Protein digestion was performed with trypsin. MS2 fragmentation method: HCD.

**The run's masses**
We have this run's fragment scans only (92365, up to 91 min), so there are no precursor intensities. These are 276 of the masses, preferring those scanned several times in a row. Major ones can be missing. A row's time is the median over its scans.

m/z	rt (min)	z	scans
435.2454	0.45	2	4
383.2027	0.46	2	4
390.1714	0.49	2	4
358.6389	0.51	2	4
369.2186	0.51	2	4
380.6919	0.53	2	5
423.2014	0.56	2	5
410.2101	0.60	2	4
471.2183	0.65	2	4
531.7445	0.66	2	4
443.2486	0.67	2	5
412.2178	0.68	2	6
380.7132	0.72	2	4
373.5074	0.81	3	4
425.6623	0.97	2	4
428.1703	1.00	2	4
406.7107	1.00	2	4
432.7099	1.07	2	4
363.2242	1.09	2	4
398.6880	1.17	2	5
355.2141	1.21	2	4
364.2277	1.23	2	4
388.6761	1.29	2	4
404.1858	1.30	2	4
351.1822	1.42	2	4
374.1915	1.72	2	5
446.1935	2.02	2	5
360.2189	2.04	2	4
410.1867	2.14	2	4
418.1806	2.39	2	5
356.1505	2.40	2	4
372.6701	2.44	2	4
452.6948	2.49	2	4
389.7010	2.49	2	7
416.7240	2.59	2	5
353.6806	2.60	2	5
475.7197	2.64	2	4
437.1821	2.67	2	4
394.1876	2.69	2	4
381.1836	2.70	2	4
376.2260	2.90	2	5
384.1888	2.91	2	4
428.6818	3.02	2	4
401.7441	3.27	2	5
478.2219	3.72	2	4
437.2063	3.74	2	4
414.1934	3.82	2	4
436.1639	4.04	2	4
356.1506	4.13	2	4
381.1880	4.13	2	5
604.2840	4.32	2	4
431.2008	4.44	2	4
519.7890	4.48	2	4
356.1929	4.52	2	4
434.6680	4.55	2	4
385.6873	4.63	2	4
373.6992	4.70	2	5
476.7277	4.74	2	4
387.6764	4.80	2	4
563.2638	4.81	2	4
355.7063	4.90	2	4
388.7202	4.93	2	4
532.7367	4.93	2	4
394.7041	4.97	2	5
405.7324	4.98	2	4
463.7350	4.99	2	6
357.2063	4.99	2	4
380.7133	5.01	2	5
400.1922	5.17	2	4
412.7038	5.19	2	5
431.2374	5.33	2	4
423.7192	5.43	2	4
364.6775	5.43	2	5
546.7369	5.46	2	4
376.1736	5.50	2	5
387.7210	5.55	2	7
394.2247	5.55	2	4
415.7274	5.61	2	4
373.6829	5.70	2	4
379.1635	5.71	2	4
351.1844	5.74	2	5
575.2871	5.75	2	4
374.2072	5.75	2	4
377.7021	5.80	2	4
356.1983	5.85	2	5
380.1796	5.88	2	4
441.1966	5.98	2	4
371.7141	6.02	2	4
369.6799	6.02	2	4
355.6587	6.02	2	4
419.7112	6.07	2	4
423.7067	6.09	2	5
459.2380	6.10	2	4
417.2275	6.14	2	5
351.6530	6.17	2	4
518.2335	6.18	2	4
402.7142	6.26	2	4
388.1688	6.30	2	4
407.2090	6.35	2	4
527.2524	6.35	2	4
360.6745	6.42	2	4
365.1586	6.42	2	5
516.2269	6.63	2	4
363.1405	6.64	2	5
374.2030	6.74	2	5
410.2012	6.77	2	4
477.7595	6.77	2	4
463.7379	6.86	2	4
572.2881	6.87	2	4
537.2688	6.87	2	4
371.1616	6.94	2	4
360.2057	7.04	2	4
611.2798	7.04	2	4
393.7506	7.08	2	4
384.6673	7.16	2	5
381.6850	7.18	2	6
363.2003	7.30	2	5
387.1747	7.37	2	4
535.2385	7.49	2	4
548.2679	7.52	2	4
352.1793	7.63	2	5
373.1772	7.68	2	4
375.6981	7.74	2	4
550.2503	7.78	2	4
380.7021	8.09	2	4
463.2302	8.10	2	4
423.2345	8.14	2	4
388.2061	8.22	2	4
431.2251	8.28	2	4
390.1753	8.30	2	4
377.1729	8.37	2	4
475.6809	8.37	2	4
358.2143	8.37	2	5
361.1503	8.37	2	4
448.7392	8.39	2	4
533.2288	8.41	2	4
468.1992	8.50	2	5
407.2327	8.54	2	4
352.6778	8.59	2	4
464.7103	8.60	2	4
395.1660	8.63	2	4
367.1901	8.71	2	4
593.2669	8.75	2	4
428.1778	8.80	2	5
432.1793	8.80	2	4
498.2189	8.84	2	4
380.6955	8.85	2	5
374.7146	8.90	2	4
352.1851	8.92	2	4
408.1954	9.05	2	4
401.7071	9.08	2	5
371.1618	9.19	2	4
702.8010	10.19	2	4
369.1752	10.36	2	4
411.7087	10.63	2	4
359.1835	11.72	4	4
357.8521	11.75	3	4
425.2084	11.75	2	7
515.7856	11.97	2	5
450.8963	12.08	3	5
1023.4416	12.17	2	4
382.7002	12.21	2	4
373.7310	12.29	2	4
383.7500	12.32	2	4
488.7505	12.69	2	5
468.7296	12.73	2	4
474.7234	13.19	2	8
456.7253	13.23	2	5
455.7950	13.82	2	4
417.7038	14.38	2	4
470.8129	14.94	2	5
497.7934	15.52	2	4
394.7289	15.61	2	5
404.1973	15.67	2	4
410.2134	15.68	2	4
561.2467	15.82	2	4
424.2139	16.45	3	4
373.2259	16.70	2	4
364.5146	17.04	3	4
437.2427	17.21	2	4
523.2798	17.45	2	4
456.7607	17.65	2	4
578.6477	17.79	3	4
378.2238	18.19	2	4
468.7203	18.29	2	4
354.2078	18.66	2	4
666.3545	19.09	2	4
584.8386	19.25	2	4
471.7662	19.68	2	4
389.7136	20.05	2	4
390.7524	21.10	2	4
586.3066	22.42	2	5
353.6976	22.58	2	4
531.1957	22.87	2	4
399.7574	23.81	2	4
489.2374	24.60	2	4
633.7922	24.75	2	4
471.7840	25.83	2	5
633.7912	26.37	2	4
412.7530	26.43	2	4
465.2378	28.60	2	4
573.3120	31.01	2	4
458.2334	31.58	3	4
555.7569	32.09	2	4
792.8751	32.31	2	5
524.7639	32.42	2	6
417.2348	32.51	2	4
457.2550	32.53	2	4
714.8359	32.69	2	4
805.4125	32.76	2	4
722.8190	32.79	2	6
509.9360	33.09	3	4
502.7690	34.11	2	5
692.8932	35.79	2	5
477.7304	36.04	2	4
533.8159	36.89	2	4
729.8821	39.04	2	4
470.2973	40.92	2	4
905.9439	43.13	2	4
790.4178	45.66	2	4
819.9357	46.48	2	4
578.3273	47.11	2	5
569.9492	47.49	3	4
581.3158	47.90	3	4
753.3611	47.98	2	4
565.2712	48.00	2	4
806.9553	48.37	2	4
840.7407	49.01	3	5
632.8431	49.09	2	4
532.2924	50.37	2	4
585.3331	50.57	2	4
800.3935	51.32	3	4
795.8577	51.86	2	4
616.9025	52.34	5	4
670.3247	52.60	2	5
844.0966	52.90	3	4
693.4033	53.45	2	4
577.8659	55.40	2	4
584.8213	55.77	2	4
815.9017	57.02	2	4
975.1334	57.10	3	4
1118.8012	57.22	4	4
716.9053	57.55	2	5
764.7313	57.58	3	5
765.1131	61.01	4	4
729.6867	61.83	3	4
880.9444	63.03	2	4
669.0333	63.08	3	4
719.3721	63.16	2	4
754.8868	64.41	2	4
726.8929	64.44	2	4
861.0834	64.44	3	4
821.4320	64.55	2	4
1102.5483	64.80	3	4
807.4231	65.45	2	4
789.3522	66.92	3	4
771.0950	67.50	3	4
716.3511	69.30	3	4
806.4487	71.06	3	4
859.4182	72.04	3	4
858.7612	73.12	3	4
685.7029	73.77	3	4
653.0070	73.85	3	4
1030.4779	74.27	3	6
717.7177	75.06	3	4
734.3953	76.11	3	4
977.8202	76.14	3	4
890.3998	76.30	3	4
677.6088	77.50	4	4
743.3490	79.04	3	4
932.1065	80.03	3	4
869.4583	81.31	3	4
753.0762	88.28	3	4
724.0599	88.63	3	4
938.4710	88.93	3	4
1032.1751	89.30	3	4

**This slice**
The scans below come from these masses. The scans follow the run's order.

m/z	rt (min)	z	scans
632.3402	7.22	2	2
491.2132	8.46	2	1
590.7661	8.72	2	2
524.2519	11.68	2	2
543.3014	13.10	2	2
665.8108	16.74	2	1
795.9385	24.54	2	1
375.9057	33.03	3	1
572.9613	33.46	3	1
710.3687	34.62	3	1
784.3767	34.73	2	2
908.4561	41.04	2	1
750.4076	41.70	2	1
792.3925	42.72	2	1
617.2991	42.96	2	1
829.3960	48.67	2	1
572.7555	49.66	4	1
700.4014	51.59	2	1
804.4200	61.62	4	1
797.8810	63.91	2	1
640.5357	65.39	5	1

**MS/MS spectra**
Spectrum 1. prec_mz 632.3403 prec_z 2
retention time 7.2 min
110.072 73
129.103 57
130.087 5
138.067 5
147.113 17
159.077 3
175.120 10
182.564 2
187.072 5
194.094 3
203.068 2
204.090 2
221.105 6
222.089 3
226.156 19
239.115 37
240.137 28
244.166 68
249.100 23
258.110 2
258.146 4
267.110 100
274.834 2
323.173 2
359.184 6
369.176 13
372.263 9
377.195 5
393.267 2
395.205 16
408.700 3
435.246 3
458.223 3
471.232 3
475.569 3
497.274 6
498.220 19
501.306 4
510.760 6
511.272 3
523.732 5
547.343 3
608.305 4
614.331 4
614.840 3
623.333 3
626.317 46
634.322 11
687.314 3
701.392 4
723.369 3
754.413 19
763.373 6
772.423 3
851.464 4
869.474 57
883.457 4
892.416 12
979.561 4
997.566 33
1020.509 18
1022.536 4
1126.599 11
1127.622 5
Interpreted peaks:
- 110.072: immonium H
- 129.103: y1-H2O
- 130.087: y1-NH3
- 147.113: y1
- 226.156: y2-H2O
- 239.115: a2
- 240.137: PAA internal
- 244.166: y2
- 249.100: b2-H2O
- 258.146: EK internal
- 267.110: b2
- 369.176: PAAE internal
- 372.263: y3
- 377.195: b3-H2O
- 395.205: b3
- 435.246: y8^2
- 458.223: AEEK internal
- 498.220: PAAEE internal
- 501.306: y4
- 510.760: b9^2
- 623.333: prec-H2O^2
- 626.317: PAAEEK internal
- 634.322: b6
- 701.392: y6
- 754.413: y7-H2O
- 763.373: b7
- 772.423: y7
- 851.464: y8-H2O
- 869.474: y8
- 892.416: b8
- 979.561: y9-H2O
- 997.566: y9
- 1020.509: b9
- 1126.599: y10
Peptide: HEKPAAEEKPK
Assignment confidence: 99%

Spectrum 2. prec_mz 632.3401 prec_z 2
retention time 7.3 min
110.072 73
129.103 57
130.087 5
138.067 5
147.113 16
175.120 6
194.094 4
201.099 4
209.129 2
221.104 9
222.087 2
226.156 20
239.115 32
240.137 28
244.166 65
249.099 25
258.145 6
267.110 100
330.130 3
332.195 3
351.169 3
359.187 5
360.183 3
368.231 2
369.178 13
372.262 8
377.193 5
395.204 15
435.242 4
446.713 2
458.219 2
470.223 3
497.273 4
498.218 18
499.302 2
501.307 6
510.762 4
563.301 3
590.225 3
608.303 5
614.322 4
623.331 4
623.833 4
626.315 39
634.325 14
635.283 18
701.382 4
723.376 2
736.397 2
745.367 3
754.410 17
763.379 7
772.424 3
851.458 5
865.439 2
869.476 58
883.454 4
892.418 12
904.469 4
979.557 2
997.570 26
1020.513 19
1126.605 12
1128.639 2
Same precursor as scan 1 and at about the same time. Shared peaks include scan 1's y3, y4, y6, y7, y8, y8^2, y9 and y10.
Interpreted peaks:
- 110.072: immonium H
- 129.103: y1-H2O
- 130.087: y1-NH3
- 147.113: y1
- 226.156: y2-H2O
- 239.115: a2
- 240.137: PAA internal
- 244.166: y2
- 249.099: b2-H2O
- 258.145: EK internal
- 267.110: b2
- 330.130: AEE internal
- 368.231: KPAA internal
- 369.178: PAAE internal
- 372.262: y3
- 377.193: b3-H2O
- 395.204: b3
- 435.242: y8^2
- 446.713: b8^2
- 498.218: PAAEE internal
- 501.307: y4
- 510.762: b9^2
- 563.301: b5
- 623.331: prec-H2O^2
- 623.833: prec-NH3^2
- 626.315: PAAEEK internal
- 701.382: y6
- 745.367: b7-H2O
- 754.410: y7-H2O
- 763.379: b7
- 772.424: y7
- 851.458: y8-H2O
- 869.476: y8
- 892.418: b8
- 979.557: y9-H2O
- 997.570: y9
- 1020.513: b9
- 1126.605: y10
Peptide: HEKPAAEEKPK
Assignment confidence: 99%

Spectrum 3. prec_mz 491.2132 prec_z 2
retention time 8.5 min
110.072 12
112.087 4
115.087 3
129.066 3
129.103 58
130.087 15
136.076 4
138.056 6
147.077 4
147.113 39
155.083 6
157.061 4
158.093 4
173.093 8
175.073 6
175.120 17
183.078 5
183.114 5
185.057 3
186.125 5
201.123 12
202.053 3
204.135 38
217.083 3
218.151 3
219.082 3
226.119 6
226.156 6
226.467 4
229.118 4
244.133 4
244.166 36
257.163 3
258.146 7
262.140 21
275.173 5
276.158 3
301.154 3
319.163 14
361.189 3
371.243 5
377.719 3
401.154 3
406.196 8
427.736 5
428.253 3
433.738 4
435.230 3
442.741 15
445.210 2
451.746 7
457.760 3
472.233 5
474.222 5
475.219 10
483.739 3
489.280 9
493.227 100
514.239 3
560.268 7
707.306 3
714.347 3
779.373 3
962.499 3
Interpreted peaks: -
Peptide: unidentified

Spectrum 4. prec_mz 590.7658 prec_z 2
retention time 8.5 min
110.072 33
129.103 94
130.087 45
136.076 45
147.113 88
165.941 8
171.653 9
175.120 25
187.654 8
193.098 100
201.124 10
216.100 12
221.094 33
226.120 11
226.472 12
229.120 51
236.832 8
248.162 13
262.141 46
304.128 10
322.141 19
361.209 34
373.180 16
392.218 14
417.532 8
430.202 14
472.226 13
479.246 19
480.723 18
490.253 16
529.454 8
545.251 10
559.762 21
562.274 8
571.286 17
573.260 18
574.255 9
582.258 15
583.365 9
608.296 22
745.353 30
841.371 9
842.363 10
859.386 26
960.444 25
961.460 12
Interpreted peaks:
- 110.072: immonium H
- 129.103: y1-H2O
- 130.087: y1-NH3
- 136.076: immonium Y
- 147.113: y1
- 193.098: a2
- 216.100: TN internal
- 221.094: b2
- 248.162: y2
- 304.128: b3-H2O
- 322.141: b3
- 373.180: y7^2
- 392.218: y4
- 430.202: y8^2
- 479.246: y5
- 480.723: y9^2
- 582.258: prec-NH3^2
- 608.296: y6
- 745.353: y7
- 842.363: y8-NH3
- 859.386: y8
- 960.444: y9
Peptide: GYTNHESSGTK
Assignment confidence: 99%

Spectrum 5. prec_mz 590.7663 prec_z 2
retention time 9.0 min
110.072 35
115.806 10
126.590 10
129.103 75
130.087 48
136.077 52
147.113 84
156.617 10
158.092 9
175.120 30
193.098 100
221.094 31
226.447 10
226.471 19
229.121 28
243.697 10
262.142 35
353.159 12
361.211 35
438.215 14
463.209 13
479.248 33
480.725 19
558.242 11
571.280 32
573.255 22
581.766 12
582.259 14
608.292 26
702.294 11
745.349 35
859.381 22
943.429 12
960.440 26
The same precursor as scan 4. Recurring here: scan 4's b2, y1, y5, y6, y7, y9 and y9^2.
Interpreted peaks:
- 110.072: immonium H
- 129.103: y1-H2O
- 130.087: y1-NH3
- 136.077: immonium Y
- 147.113: y1
- 193.098: a2
- 221.094: b2
- 353.159: TNH internal
- 479.248: y5
- 480.725: y9^2
- 581.766: prec-H2O^2
- 582.259: prec-NH3^2
- 608.292: y6
- 702.294: b6
- 745.349: y7
- 960.440: y9
Peptide: GYTNHESSGTK
Assignment confidence: 99%

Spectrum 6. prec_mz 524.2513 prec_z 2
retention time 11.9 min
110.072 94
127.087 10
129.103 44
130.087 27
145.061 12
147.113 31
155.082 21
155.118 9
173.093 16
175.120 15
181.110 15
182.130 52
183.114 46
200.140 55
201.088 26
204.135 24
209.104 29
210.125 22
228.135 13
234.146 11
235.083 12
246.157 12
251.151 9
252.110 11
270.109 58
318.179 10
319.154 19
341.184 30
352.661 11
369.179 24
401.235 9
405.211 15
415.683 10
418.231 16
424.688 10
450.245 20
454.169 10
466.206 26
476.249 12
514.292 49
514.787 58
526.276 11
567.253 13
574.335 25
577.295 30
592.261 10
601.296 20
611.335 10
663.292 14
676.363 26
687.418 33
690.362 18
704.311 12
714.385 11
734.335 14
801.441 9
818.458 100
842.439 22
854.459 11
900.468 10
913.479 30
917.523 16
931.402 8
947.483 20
Interpreted peaks:
- 129.103: y1-H2O
- 130.087: y1-NH3
- 147.113: y1
- 173.093: a2
- 201.088: b2
- 204.135: y2
- 592.261: y6
- 663.292: y7
- 734.335: y8
Peptide: AEIAAGSEN(+0.98)GK
Assignment confidence: 45%

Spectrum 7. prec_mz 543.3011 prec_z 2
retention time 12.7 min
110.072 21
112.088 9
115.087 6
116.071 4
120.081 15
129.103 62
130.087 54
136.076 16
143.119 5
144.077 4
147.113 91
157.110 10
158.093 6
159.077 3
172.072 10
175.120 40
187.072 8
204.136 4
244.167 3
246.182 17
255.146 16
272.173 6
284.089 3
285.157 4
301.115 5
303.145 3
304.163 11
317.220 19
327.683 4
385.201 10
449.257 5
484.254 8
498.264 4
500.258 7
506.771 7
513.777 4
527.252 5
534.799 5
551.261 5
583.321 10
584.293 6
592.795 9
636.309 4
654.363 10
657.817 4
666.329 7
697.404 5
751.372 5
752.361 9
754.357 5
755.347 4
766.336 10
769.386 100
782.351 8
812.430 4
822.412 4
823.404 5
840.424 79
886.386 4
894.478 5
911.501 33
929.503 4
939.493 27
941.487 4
Interpreted peaks:
- 112.088: immonium R-NH3
- 129.103: y1-H2O
- 130.087: y1-NH3
- 147.113: y1
- 159.077: AD-CO internal
- 187.072: AD internal
- 246.182: y2
- 317.220: y3
- 327.683: b6^2
- 385.201: b7^2
- 484.254: b4
- 583.321: b5
- 654.363: b6
- 751.372: b7-H2O
- 752.361: b7-NH3
- 769.386: b7
- 812.430: a8
- 822.412: b8-H2O
- 823.404: b8-NH3
- 840.424: b8
- 911.501: a9
- 929.503: y9
- 939.493: b9
Peptide: RPTEVADAVK
Assignment confidence: 99%

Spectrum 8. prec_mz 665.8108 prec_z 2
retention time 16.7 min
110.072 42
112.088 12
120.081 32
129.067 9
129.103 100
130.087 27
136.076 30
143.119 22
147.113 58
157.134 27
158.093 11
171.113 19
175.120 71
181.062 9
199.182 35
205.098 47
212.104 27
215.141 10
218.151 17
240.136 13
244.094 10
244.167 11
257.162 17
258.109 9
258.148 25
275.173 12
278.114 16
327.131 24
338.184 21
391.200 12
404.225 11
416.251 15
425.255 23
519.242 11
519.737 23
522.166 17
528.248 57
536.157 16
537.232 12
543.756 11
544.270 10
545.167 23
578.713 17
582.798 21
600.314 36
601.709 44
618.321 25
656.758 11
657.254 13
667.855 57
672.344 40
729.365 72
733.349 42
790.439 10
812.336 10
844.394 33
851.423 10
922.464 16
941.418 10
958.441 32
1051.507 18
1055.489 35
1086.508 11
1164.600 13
Interpreted peaks:
- 112.088: immonium R-NH3
- 120.081: immonium F
- 158.093: y1-NH3
- 175.120: y1
- 205.098: b2
- 212.104: GPG internal
- 327.131: PND internal
- 404.225: y3
- 519.242: y10-H2O^2
- 519.737: y10-NH3^2
- 528.248: y10^2
- 672.344: y6
- 729.365: y7
- 844.394: y8
- 941.418: y9-NH3
- 958.441: y9
- 1055.489: y10
Peptide: FGAPNDGPGNTQR
Assignment confidence: 99%

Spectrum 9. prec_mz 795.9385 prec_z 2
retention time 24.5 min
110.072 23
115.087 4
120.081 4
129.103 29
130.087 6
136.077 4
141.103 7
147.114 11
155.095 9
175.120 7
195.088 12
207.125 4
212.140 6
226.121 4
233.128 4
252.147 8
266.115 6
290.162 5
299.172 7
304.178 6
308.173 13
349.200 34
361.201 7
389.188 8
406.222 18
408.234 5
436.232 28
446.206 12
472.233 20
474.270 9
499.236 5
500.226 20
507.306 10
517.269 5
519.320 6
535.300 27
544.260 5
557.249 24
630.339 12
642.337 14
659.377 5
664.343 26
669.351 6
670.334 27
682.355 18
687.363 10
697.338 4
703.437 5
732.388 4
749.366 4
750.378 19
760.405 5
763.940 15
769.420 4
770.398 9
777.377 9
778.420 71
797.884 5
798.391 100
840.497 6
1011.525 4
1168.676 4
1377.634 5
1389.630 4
Interpreted peaks:
- 110.072: immonium H
- 120.081: immonium F
- 129.103: y1-H2O
- 130.087: y1-NH3
- 147.114: y1
- 519.320: y5
- 703.437: y7
- 763.940: prec-CH4SO^2
- 840.497: y8
- 1168.676: y11
Peptide: KFM(+15.99)SQLHALTTGIK
Assignment confidence: 90%

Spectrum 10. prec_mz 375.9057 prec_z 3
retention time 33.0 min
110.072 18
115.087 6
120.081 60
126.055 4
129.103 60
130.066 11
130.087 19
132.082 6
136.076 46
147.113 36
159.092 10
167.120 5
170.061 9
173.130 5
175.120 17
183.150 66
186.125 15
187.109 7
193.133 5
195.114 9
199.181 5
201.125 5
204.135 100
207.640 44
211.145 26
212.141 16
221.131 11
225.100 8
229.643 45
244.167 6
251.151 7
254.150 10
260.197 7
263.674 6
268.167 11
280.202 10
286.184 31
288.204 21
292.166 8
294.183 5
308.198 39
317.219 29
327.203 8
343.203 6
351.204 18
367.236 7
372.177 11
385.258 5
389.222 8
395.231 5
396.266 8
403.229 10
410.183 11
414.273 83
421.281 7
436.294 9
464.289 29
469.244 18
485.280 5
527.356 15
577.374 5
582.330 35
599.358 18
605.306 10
Interpreted peaks:
- 129.103: y1-H2O
- 130.087: y1-NH3
- 136.076: immonium Y
- 147.113: y1
- 186.125: y2-H2O
- 187.109: y2-NH3
- 195.114: b3^2
- 204.135: y2
- 207.640: y4^2
- 268.167: PIG internal
- 292.166: b2
- 308.198: PPI internal
- 317.219: y3
- 389.222: b3
- 414.273: y4
- 421.281: PPIL internal
- 436.294: KPPI internal
- 469.244: b4-NH3
- 527.356: y5
- 582.330: b5-NH3
- 599.358: b5
Peptide: YKPPILPIGK
Assignment confidence: 99%

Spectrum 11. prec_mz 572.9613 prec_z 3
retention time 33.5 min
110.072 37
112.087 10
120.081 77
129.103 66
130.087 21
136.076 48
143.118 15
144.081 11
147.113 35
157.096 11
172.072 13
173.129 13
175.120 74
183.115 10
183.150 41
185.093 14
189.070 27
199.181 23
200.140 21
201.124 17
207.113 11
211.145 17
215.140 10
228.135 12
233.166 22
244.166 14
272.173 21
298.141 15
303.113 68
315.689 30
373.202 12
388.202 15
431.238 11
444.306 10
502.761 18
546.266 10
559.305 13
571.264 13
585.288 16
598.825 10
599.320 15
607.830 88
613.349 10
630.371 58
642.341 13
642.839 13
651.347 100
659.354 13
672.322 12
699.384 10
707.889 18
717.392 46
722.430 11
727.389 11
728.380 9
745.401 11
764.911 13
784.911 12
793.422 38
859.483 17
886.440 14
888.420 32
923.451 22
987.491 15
Interpreted peaks:
- 112.087: immonium R-NH3
- 157.096: SP-CO internal
- 172.072: GN internal
- 173.129: IS-CO internal
- 175.120: y1
- 183.115: IS-H2O internal
- 183.150: PL-CO internal
- 185.093: SP internal
- 189.070: b2
- 200.140: NI-CO internal
- 201.124: IS internal
- 211.145: PL internal
- 215.140: LT internal
- 228.135: NI internal
- 303.113: b3
- 315.689: y5^2
- 373.202: y6^2
- 444.306: y3
- 502.761: y9^2
- 559.305: y10^2
- 585.288: PLTGTN(+0.98) internal
- 598.825: y11-H2O^2
- 599.320: y11-NH3^2
- 607.830: y11^2
- 613.349: y5-NH3
- 630.371: y5
- 642.341: y12-H2O^2
- 642.839: y12-NH3^2
- 651.347: y12^2
- 707.889: y13^2
- 727.389: y6-H2O
- 745.401: y6
- 764.911: y14^2
- 784.911: y15-NH3^2
- 793.422: y15^2
- 886.440: y8-NH3
- 987.491: y9-NH3
Peptide: MGNISPLTGTN(+0.98)GEIRR
Assignment confidence: 85%
Close rivals: MGNLSPLTGTN(+0.98)GEIRR (15%)
Leucine and isoleucine cannot be told apart here.

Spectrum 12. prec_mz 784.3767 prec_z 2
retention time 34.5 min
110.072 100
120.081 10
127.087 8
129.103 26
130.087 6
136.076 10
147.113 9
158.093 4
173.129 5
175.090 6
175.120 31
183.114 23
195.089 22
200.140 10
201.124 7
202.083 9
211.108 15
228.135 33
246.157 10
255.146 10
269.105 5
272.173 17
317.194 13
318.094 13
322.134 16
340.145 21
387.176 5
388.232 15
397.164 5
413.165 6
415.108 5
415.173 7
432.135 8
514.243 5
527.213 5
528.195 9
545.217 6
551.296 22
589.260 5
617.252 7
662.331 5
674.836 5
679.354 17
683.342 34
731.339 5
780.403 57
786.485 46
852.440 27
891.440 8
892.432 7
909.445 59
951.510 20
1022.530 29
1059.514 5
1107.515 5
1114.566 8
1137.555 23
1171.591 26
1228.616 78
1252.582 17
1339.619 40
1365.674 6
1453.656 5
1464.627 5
Interpreted peaks:
- 110.072: immonium H
- 120.081: immonium F
- 136.076: immonium Y
- 158.093: y1-NH3
- 175.090: a2
- 175.120: y1
- 195.089: HG internal
- 255.146: y2-NH3
- 269.105: MH internal
- 272.173: y2
- 322.134: b3-H2O
- 340.145: b3
- 387.176: b8^2
- 397.164: b4
- 415.173: HGGY internal
- 589.260: a6
- 617.252: b6
- 683.342: y12^2
- 852.440: y7
- 951.510: y8
- 1114.566: y9
- 1171.591: y10
- 1228.616: y11
- 1365.674: y12
Peptide: AMHGGYVGQTFFPR
Assignment confidence: 99%
Looks chimeric with: LNSDDLETQYAAAR, charge 2, m/z 783.87; its peaks: b2 228.135, y2 246.157, y3 317.194, y4 388.232, y5 551.296, y6 679.354, y7 780.403, y8 909.445, y9 1022.530, y10 1137.555, y11 1252.582, y12 1339.619, y13 1453.656

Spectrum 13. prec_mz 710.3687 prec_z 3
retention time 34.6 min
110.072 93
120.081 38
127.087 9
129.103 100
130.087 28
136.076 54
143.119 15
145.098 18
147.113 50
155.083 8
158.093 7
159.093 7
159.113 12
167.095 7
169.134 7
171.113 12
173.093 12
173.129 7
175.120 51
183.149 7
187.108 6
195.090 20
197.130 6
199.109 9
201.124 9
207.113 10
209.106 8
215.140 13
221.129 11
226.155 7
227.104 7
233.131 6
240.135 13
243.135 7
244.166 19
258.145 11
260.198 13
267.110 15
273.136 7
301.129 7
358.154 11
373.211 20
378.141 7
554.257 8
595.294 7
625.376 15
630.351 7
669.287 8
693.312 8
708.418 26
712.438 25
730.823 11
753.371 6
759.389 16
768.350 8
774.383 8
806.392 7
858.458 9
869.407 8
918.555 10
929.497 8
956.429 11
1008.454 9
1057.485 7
Interpreted peaks:
- 136.076: immonium Y
- 158.093: y1-NH3
- 175.120: y1
- 226.155: b2
- 554.257: y4
- 625.376: b7
- 669.287: y5
- 768.350: y6
- 869.407: y7
- 918.555: b10
- 956.429: y8
- 1057.485: y9
Peptide: KPTGLGAPPVGPTSTVDSYER
Assignment confidence: 99%

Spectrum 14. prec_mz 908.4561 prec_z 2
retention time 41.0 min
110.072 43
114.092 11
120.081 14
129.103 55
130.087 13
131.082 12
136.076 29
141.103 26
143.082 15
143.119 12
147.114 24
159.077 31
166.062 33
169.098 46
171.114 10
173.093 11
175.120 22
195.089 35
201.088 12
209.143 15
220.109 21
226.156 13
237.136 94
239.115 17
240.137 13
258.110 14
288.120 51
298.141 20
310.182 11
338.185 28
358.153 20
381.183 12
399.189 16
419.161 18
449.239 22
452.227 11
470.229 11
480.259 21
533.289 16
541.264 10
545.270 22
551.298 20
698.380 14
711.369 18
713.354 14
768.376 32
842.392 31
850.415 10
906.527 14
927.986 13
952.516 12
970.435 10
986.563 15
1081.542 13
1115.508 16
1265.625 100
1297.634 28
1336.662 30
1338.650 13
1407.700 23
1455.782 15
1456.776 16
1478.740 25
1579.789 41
Interpreted peaks:
- 110.072: immonium H
- 136.076: immonium Y
- 175.120: y1
- 209.143: a2
- 237.136: b2
- 240.137: AAP internal
- 338.185: b3
- 480.259: b5
- 533.289: b6-H2O
- 551.298: b6
- 768.376: y6
- 850.415: y16-NH3^2
- 970.435: y8
- 1265.625: y11
- 1336.662: y12
- 1407.700: y13
- 1478.740: b15
- 1579.789: y15
Peptide: VHTAAAPVVSDLGEMYR
Assignment confidence: 99%
Looks chimeric with: SAEMVTDEGAIYVTSNK, charge 2, m/z 907.93; its peaks: y1 147.114, b2 159.077, b3 288.120, b4 419.161, y4 449.239, y6 711.369, y9 952.516, y12 1297.634

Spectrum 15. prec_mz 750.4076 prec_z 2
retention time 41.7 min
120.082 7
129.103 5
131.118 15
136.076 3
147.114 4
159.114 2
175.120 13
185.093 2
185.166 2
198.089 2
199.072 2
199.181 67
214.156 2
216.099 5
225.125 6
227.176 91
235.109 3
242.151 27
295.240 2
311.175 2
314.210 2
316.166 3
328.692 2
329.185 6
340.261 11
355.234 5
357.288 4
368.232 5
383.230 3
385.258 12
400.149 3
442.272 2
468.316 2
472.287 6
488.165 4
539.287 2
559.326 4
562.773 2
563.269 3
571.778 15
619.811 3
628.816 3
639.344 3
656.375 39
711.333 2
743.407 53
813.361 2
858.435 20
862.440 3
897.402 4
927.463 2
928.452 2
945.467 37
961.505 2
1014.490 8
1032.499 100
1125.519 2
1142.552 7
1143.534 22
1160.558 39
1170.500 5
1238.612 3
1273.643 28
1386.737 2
Interpreted peaks:
- 175.120: y1
- 185.093: SP internal
- 198.089: QS-H2O internal
- 199.181: a2
- 214.156: LQ-CO internal
- 216.099: QS internal
- 227.176: b2
- 242.151: LQ internal
- 311.175: LQS-H2O internal
- 329.185: LQS internal
- 340.261: b3
- 355.234: LLQ internal
- 368.232: y3-NH3
- 385.258: y3
- 468.316: b4
- 472.287: y4
- 559.326: y5
- 571.778: y11-H2O^2
- 628.816: y12-NH3^2
- 639.344: y6-NH3
- 656.375: y6
- 743.407: y7
- 858.435: y8
- 927.463: y9-H2O
- 945.467: y9
- 1014.490: y10-H2O
- 1032.499: y10
- 1142.552: y11-H2O
- 1143.534: y11-NH3
- 1160.558: y11
- 1273.643: y12
- 1386.737: y13
Peptide: LLLQSSDSPSSPLR
Assignment confidence: 99%

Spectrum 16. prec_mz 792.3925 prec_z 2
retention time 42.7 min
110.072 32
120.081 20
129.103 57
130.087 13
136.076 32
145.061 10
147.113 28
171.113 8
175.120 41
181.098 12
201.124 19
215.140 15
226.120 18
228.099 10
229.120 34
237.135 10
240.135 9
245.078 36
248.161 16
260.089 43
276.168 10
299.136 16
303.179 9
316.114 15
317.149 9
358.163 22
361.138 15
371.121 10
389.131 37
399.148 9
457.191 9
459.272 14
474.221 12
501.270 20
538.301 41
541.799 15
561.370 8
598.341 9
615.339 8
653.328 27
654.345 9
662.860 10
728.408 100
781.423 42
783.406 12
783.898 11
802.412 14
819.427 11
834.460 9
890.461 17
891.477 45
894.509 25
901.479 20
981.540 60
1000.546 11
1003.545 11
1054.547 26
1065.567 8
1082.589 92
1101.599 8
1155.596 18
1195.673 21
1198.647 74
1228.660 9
Interpreted peaks:
- 129.103: y1-H2O
- 130.087: y1-NH3
- 136.076: immonium Y
- 147.113: y1
- 201.124: a2
- 229.120: b2
- 248.161: y2
- 358.163: b3
- 834.460: y8
- 891.477: y9
- 1054.547: y10
- 1155.596: y11
Peptide: LDEATYGSADSLITK
Assignment confidence: 99%
Looks chimeric with: SGDELTSLKDYVTR, charge 2, m/z 792.40; its peaks: b2 145.061, y1 175.120, b3 260.089, y2 276.168, b4 389.131, y4 538.301, y5 653.328, y6 781.423, y7 894.509, y8 981.540, y9 1082.589, y10 1195.673

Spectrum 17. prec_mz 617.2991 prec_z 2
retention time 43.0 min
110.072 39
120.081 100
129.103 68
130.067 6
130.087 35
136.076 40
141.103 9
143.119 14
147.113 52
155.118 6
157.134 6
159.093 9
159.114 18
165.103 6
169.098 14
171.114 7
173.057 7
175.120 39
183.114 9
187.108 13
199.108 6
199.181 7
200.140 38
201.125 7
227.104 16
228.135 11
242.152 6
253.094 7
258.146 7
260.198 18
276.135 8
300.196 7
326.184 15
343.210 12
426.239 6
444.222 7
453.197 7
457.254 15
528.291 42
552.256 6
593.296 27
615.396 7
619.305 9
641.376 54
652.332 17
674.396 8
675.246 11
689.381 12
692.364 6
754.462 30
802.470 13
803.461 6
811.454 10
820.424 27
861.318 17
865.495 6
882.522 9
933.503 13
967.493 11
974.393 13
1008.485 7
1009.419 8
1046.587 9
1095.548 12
Interpreted peaks:
- 110.072: immonium H
- 129.103: y1-H2O
- 130.087: y1-NH3
- 136.076: immonium Y
- 147.113: y1
- 159.093: immonium W
- 173.057: b2
- 260.198: y2
- 552.256: HDWL internal
- 674.396: y5
- 675.246: b6
- 811.454: y6
- 861.318: b7
- 974.393: b8
Peptide: N(+0.98)GSYHDWLLK
Assignment confidence: 98%

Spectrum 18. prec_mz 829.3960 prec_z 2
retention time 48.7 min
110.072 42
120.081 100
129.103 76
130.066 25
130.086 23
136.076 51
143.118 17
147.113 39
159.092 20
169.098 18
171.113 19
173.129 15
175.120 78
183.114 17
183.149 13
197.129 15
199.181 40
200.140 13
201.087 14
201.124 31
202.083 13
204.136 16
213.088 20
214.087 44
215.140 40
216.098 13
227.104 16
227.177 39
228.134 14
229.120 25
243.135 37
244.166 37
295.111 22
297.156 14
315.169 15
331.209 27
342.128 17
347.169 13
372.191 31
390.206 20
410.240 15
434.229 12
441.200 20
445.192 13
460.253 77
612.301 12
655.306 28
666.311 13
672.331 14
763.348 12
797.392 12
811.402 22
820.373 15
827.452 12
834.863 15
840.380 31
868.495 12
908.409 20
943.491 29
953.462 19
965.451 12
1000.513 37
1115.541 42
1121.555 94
Interpreted peaks:
- 120.081: immonium F
- 129.103: y1-H2O
- 130.086: y1-NH3
- 147.113: y1
- 204.136: y2
- 215.140: a2
- 243.135: b2
- 315.169: y3-H2O
- 372.191: b3-H2O
- 390.206: b3
- 434.229: y4
- 666.311: y6
- 840.380: y8
- 953.462: y9
- 1121.555: y11
Peptide: EIFM(+15.99)PALSSTMTEGK
Assignment confidence: 99%

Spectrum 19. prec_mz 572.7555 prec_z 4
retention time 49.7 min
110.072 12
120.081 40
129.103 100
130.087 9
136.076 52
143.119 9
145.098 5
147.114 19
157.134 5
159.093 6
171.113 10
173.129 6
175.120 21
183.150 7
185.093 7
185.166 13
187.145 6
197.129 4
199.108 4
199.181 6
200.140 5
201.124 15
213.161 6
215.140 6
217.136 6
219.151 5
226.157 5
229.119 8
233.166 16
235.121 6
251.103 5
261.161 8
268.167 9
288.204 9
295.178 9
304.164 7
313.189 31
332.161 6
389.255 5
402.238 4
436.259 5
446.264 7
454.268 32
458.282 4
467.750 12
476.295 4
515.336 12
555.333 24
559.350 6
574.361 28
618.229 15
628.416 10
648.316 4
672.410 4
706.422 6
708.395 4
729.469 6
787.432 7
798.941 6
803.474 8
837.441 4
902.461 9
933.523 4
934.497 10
Interpreted peaks:
- 120.081: immonium F
- 129.103: y1-H2O
- 130.087: y1-NH3
- 136.076: immonium Y
- 147.114: y1
- 332.161: SPF internal
- 402.238: y7^2
- 446.264: y4
- 559.350: y5
- 618.229: b10^2
- 706.422: y6
- 803.474: y7
Peptide: KDDDRDDEMDYSPFLGIEK
Assignment confidence: 90%

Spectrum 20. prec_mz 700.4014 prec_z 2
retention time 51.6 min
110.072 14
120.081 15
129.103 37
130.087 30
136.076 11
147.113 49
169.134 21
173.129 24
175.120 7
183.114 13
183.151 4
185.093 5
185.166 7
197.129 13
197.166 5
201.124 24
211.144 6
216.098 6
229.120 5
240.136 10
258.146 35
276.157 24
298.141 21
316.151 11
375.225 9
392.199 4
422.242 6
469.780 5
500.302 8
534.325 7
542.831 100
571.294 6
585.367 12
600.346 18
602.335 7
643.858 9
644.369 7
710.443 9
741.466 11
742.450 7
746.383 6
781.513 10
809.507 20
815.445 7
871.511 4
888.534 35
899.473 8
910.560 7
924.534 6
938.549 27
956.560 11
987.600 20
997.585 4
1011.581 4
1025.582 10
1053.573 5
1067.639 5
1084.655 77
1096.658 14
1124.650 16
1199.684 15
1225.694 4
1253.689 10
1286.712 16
Interpreted peaks:
- 120.081: immonium F
- 129.103: y1-H2O
- 130.087: y1-NH3
- 147.113: y1
- 169.134: PV-CO internal
- 173.129: a2
- 183.114: b2-H2O
- 183.151: PL-CO internal
- 197.129: PV internal
- 201.124: b2
- 211.144: PL internal
- 229.120: VE internal
- 258.146: y2-H2O
- 276.157: y2
- 298.141: b3-H2O
- 316.151: b3
- 375.225: y3
- 500.302: PVFR internal
- 542.831: y9^2
- 585.367: y5
- 600.346: y10^2
- 643.858: y11^2
- 710.443: PVFRPL internal
- 741.466: y6
- 815.445: b7
- 871.511: y7-NH3
- 888.534: y7
- 987.600: y8
- 997.585: a9
- 1025.582: b9
- 1084.655: y9
- 1096.658: a10
- 1124.650: b10
- 1199.684: y10
- 1225.694: a11
- 1253.689: b11
- 1286.712: y11
Peptide: LSDPVFRPLVEK
Assignment confidence: 99%

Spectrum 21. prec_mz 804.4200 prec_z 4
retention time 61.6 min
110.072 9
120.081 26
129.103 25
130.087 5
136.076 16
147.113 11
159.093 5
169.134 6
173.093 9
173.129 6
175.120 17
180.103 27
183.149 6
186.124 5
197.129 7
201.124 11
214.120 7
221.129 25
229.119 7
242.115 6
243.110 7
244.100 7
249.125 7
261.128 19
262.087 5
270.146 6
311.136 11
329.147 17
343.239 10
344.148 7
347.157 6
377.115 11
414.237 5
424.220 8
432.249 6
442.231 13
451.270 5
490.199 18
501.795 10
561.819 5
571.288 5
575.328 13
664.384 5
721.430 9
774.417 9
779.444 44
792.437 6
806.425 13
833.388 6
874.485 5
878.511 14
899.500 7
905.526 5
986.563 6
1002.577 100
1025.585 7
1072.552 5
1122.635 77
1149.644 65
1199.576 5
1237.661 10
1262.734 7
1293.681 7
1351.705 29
Interpreted peaks:
- 110.072: immonium H
- 120.081: immonium F
- 129.103: y1-H2O
- 130.087: y1-NH3
- 136.076: immonium Y
- 147.113: y1
- 221.129: a2
- 249.125: b2
- 343.239: y3
- 721.430: y6
Peptide: TFNQIEVKPEM(+15.99)ISHYLAEFSISYKPVK
Assignment confidence: 60%
Looks chimeric with: ATSSIFPLQNVYIR, charge 2, m/z 804.94; its peaks: b2 173.093, y1 175.120, b4 347.157, y3 451.270, y6 792.437, y7 905.526, y8 1002.577, y9 1149.644, y10 1262.734

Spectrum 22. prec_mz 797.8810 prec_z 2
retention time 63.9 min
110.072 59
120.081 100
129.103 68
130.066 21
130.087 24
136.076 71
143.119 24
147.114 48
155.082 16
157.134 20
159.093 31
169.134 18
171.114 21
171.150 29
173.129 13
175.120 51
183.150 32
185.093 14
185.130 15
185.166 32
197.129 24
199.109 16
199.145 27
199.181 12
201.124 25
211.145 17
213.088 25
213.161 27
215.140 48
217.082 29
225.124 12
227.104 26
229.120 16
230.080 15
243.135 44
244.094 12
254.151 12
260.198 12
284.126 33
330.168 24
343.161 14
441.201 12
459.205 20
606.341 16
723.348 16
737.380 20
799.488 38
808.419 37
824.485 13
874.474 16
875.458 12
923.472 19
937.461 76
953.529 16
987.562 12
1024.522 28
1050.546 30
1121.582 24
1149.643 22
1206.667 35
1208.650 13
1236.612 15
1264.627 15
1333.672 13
Interpreted peaks:
- 120.081: immonium F
- 175.120: y1
- 244.094: b3-H2O
- 284.126: PDA internal
- 606.341: y5
- 737.380: y6
- 808.419: y7
- 937.461: y8
- 1050.546: y9
- 1121.582: y10
- 1236.612: y11
- 1333.672: y12
Peptide: SSSPDAIEAMFNAVR
Assignment confidence: 99%

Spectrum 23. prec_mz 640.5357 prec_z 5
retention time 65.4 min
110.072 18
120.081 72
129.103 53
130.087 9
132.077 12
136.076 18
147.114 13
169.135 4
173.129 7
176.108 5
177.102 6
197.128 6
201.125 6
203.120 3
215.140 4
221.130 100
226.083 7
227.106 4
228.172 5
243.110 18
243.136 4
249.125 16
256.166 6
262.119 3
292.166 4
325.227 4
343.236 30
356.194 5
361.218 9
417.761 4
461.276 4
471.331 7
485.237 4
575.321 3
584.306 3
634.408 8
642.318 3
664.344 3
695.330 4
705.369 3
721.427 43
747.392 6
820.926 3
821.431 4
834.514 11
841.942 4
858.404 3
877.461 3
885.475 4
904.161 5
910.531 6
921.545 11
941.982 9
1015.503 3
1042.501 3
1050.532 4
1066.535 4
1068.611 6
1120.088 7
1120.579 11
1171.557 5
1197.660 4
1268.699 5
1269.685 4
Interpreted peaks:
- 110.072: immonium H
- 120.081: immonium F
- 129.103: y1-H2O
- 130.087: y1-NH3
- 136.076: immonium Y
- 147.114: y1
- 169.135: PV-CO internal
- 173.129: IS-CO internal
- 197.128: PV internal
- 201.125: IS internal
- 215.140: IE-CO internal
- 221.130: a2
- 227.106: PE internal
- 228.172: y2-H2O
- 243.110: NQ internal
- 243.136: IE internal
- 249.125: b2
- 262.119: FN internal
- 292.166: YK internal
- 325.227: y3-H2O
- 343.236: y3
- 356.194: NQI internal
- 361.218: y6^2
- 417.761: y7^2
- 461.276: y8^2
- 471.331: y4
- 485.237: NQIE internal
- 721.427: y6
- 834.514: y7
- 921.545: y8
- 1068.611: y9
- 1120.088: y19^2
- 1197.660: y10
- 1268.699: y11
Peptide: TFNQIEVKPEMISHYLAEFSISYKPVK
Assignment confidence: 90%

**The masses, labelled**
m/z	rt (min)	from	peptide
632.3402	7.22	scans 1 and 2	HEKPAAEEKPK
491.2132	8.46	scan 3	unlabelled
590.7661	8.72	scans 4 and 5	GYTNHESSGTK
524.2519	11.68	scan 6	AEIAAGSEN(+0.98)GK (only a guess)
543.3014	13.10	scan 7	RPTEVADAVK
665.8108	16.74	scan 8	FGAPNDGPGNTQR
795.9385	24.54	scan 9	KFM(+15.99)SQLHALTTGIK
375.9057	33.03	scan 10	YKPPILPIGK
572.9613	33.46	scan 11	MGNISPLTGTN(+0.98)GEIRR
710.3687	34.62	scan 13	KPTGLGAPPVGPTSTVDSYER
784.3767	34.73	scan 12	AMHGGYVGQTFFPR
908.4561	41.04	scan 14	VHTAAAPVVSDLGEMYR
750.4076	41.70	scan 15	LLLQSSDSPSSPLR
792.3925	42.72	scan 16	LDEATYGSADSLITK
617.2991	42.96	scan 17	N(+0.98)GSYHDWLLK
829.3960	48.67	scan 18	EIFM(+15.99)PALSSTMTEGK
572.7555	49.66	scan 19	KDDDRDDEMDYSPFLGIEK
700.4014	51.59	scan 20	LSDPVFRPLVEK
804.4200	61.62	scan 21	TFNQIEVKPEM(+15.99)ISHYLAEFSISYKPVK (uncertain)
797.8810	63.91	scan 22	SSSPDAIEAMFNAVR
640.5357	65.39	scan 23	TFNQIEVKPEMISHYLAEFSISYKPVK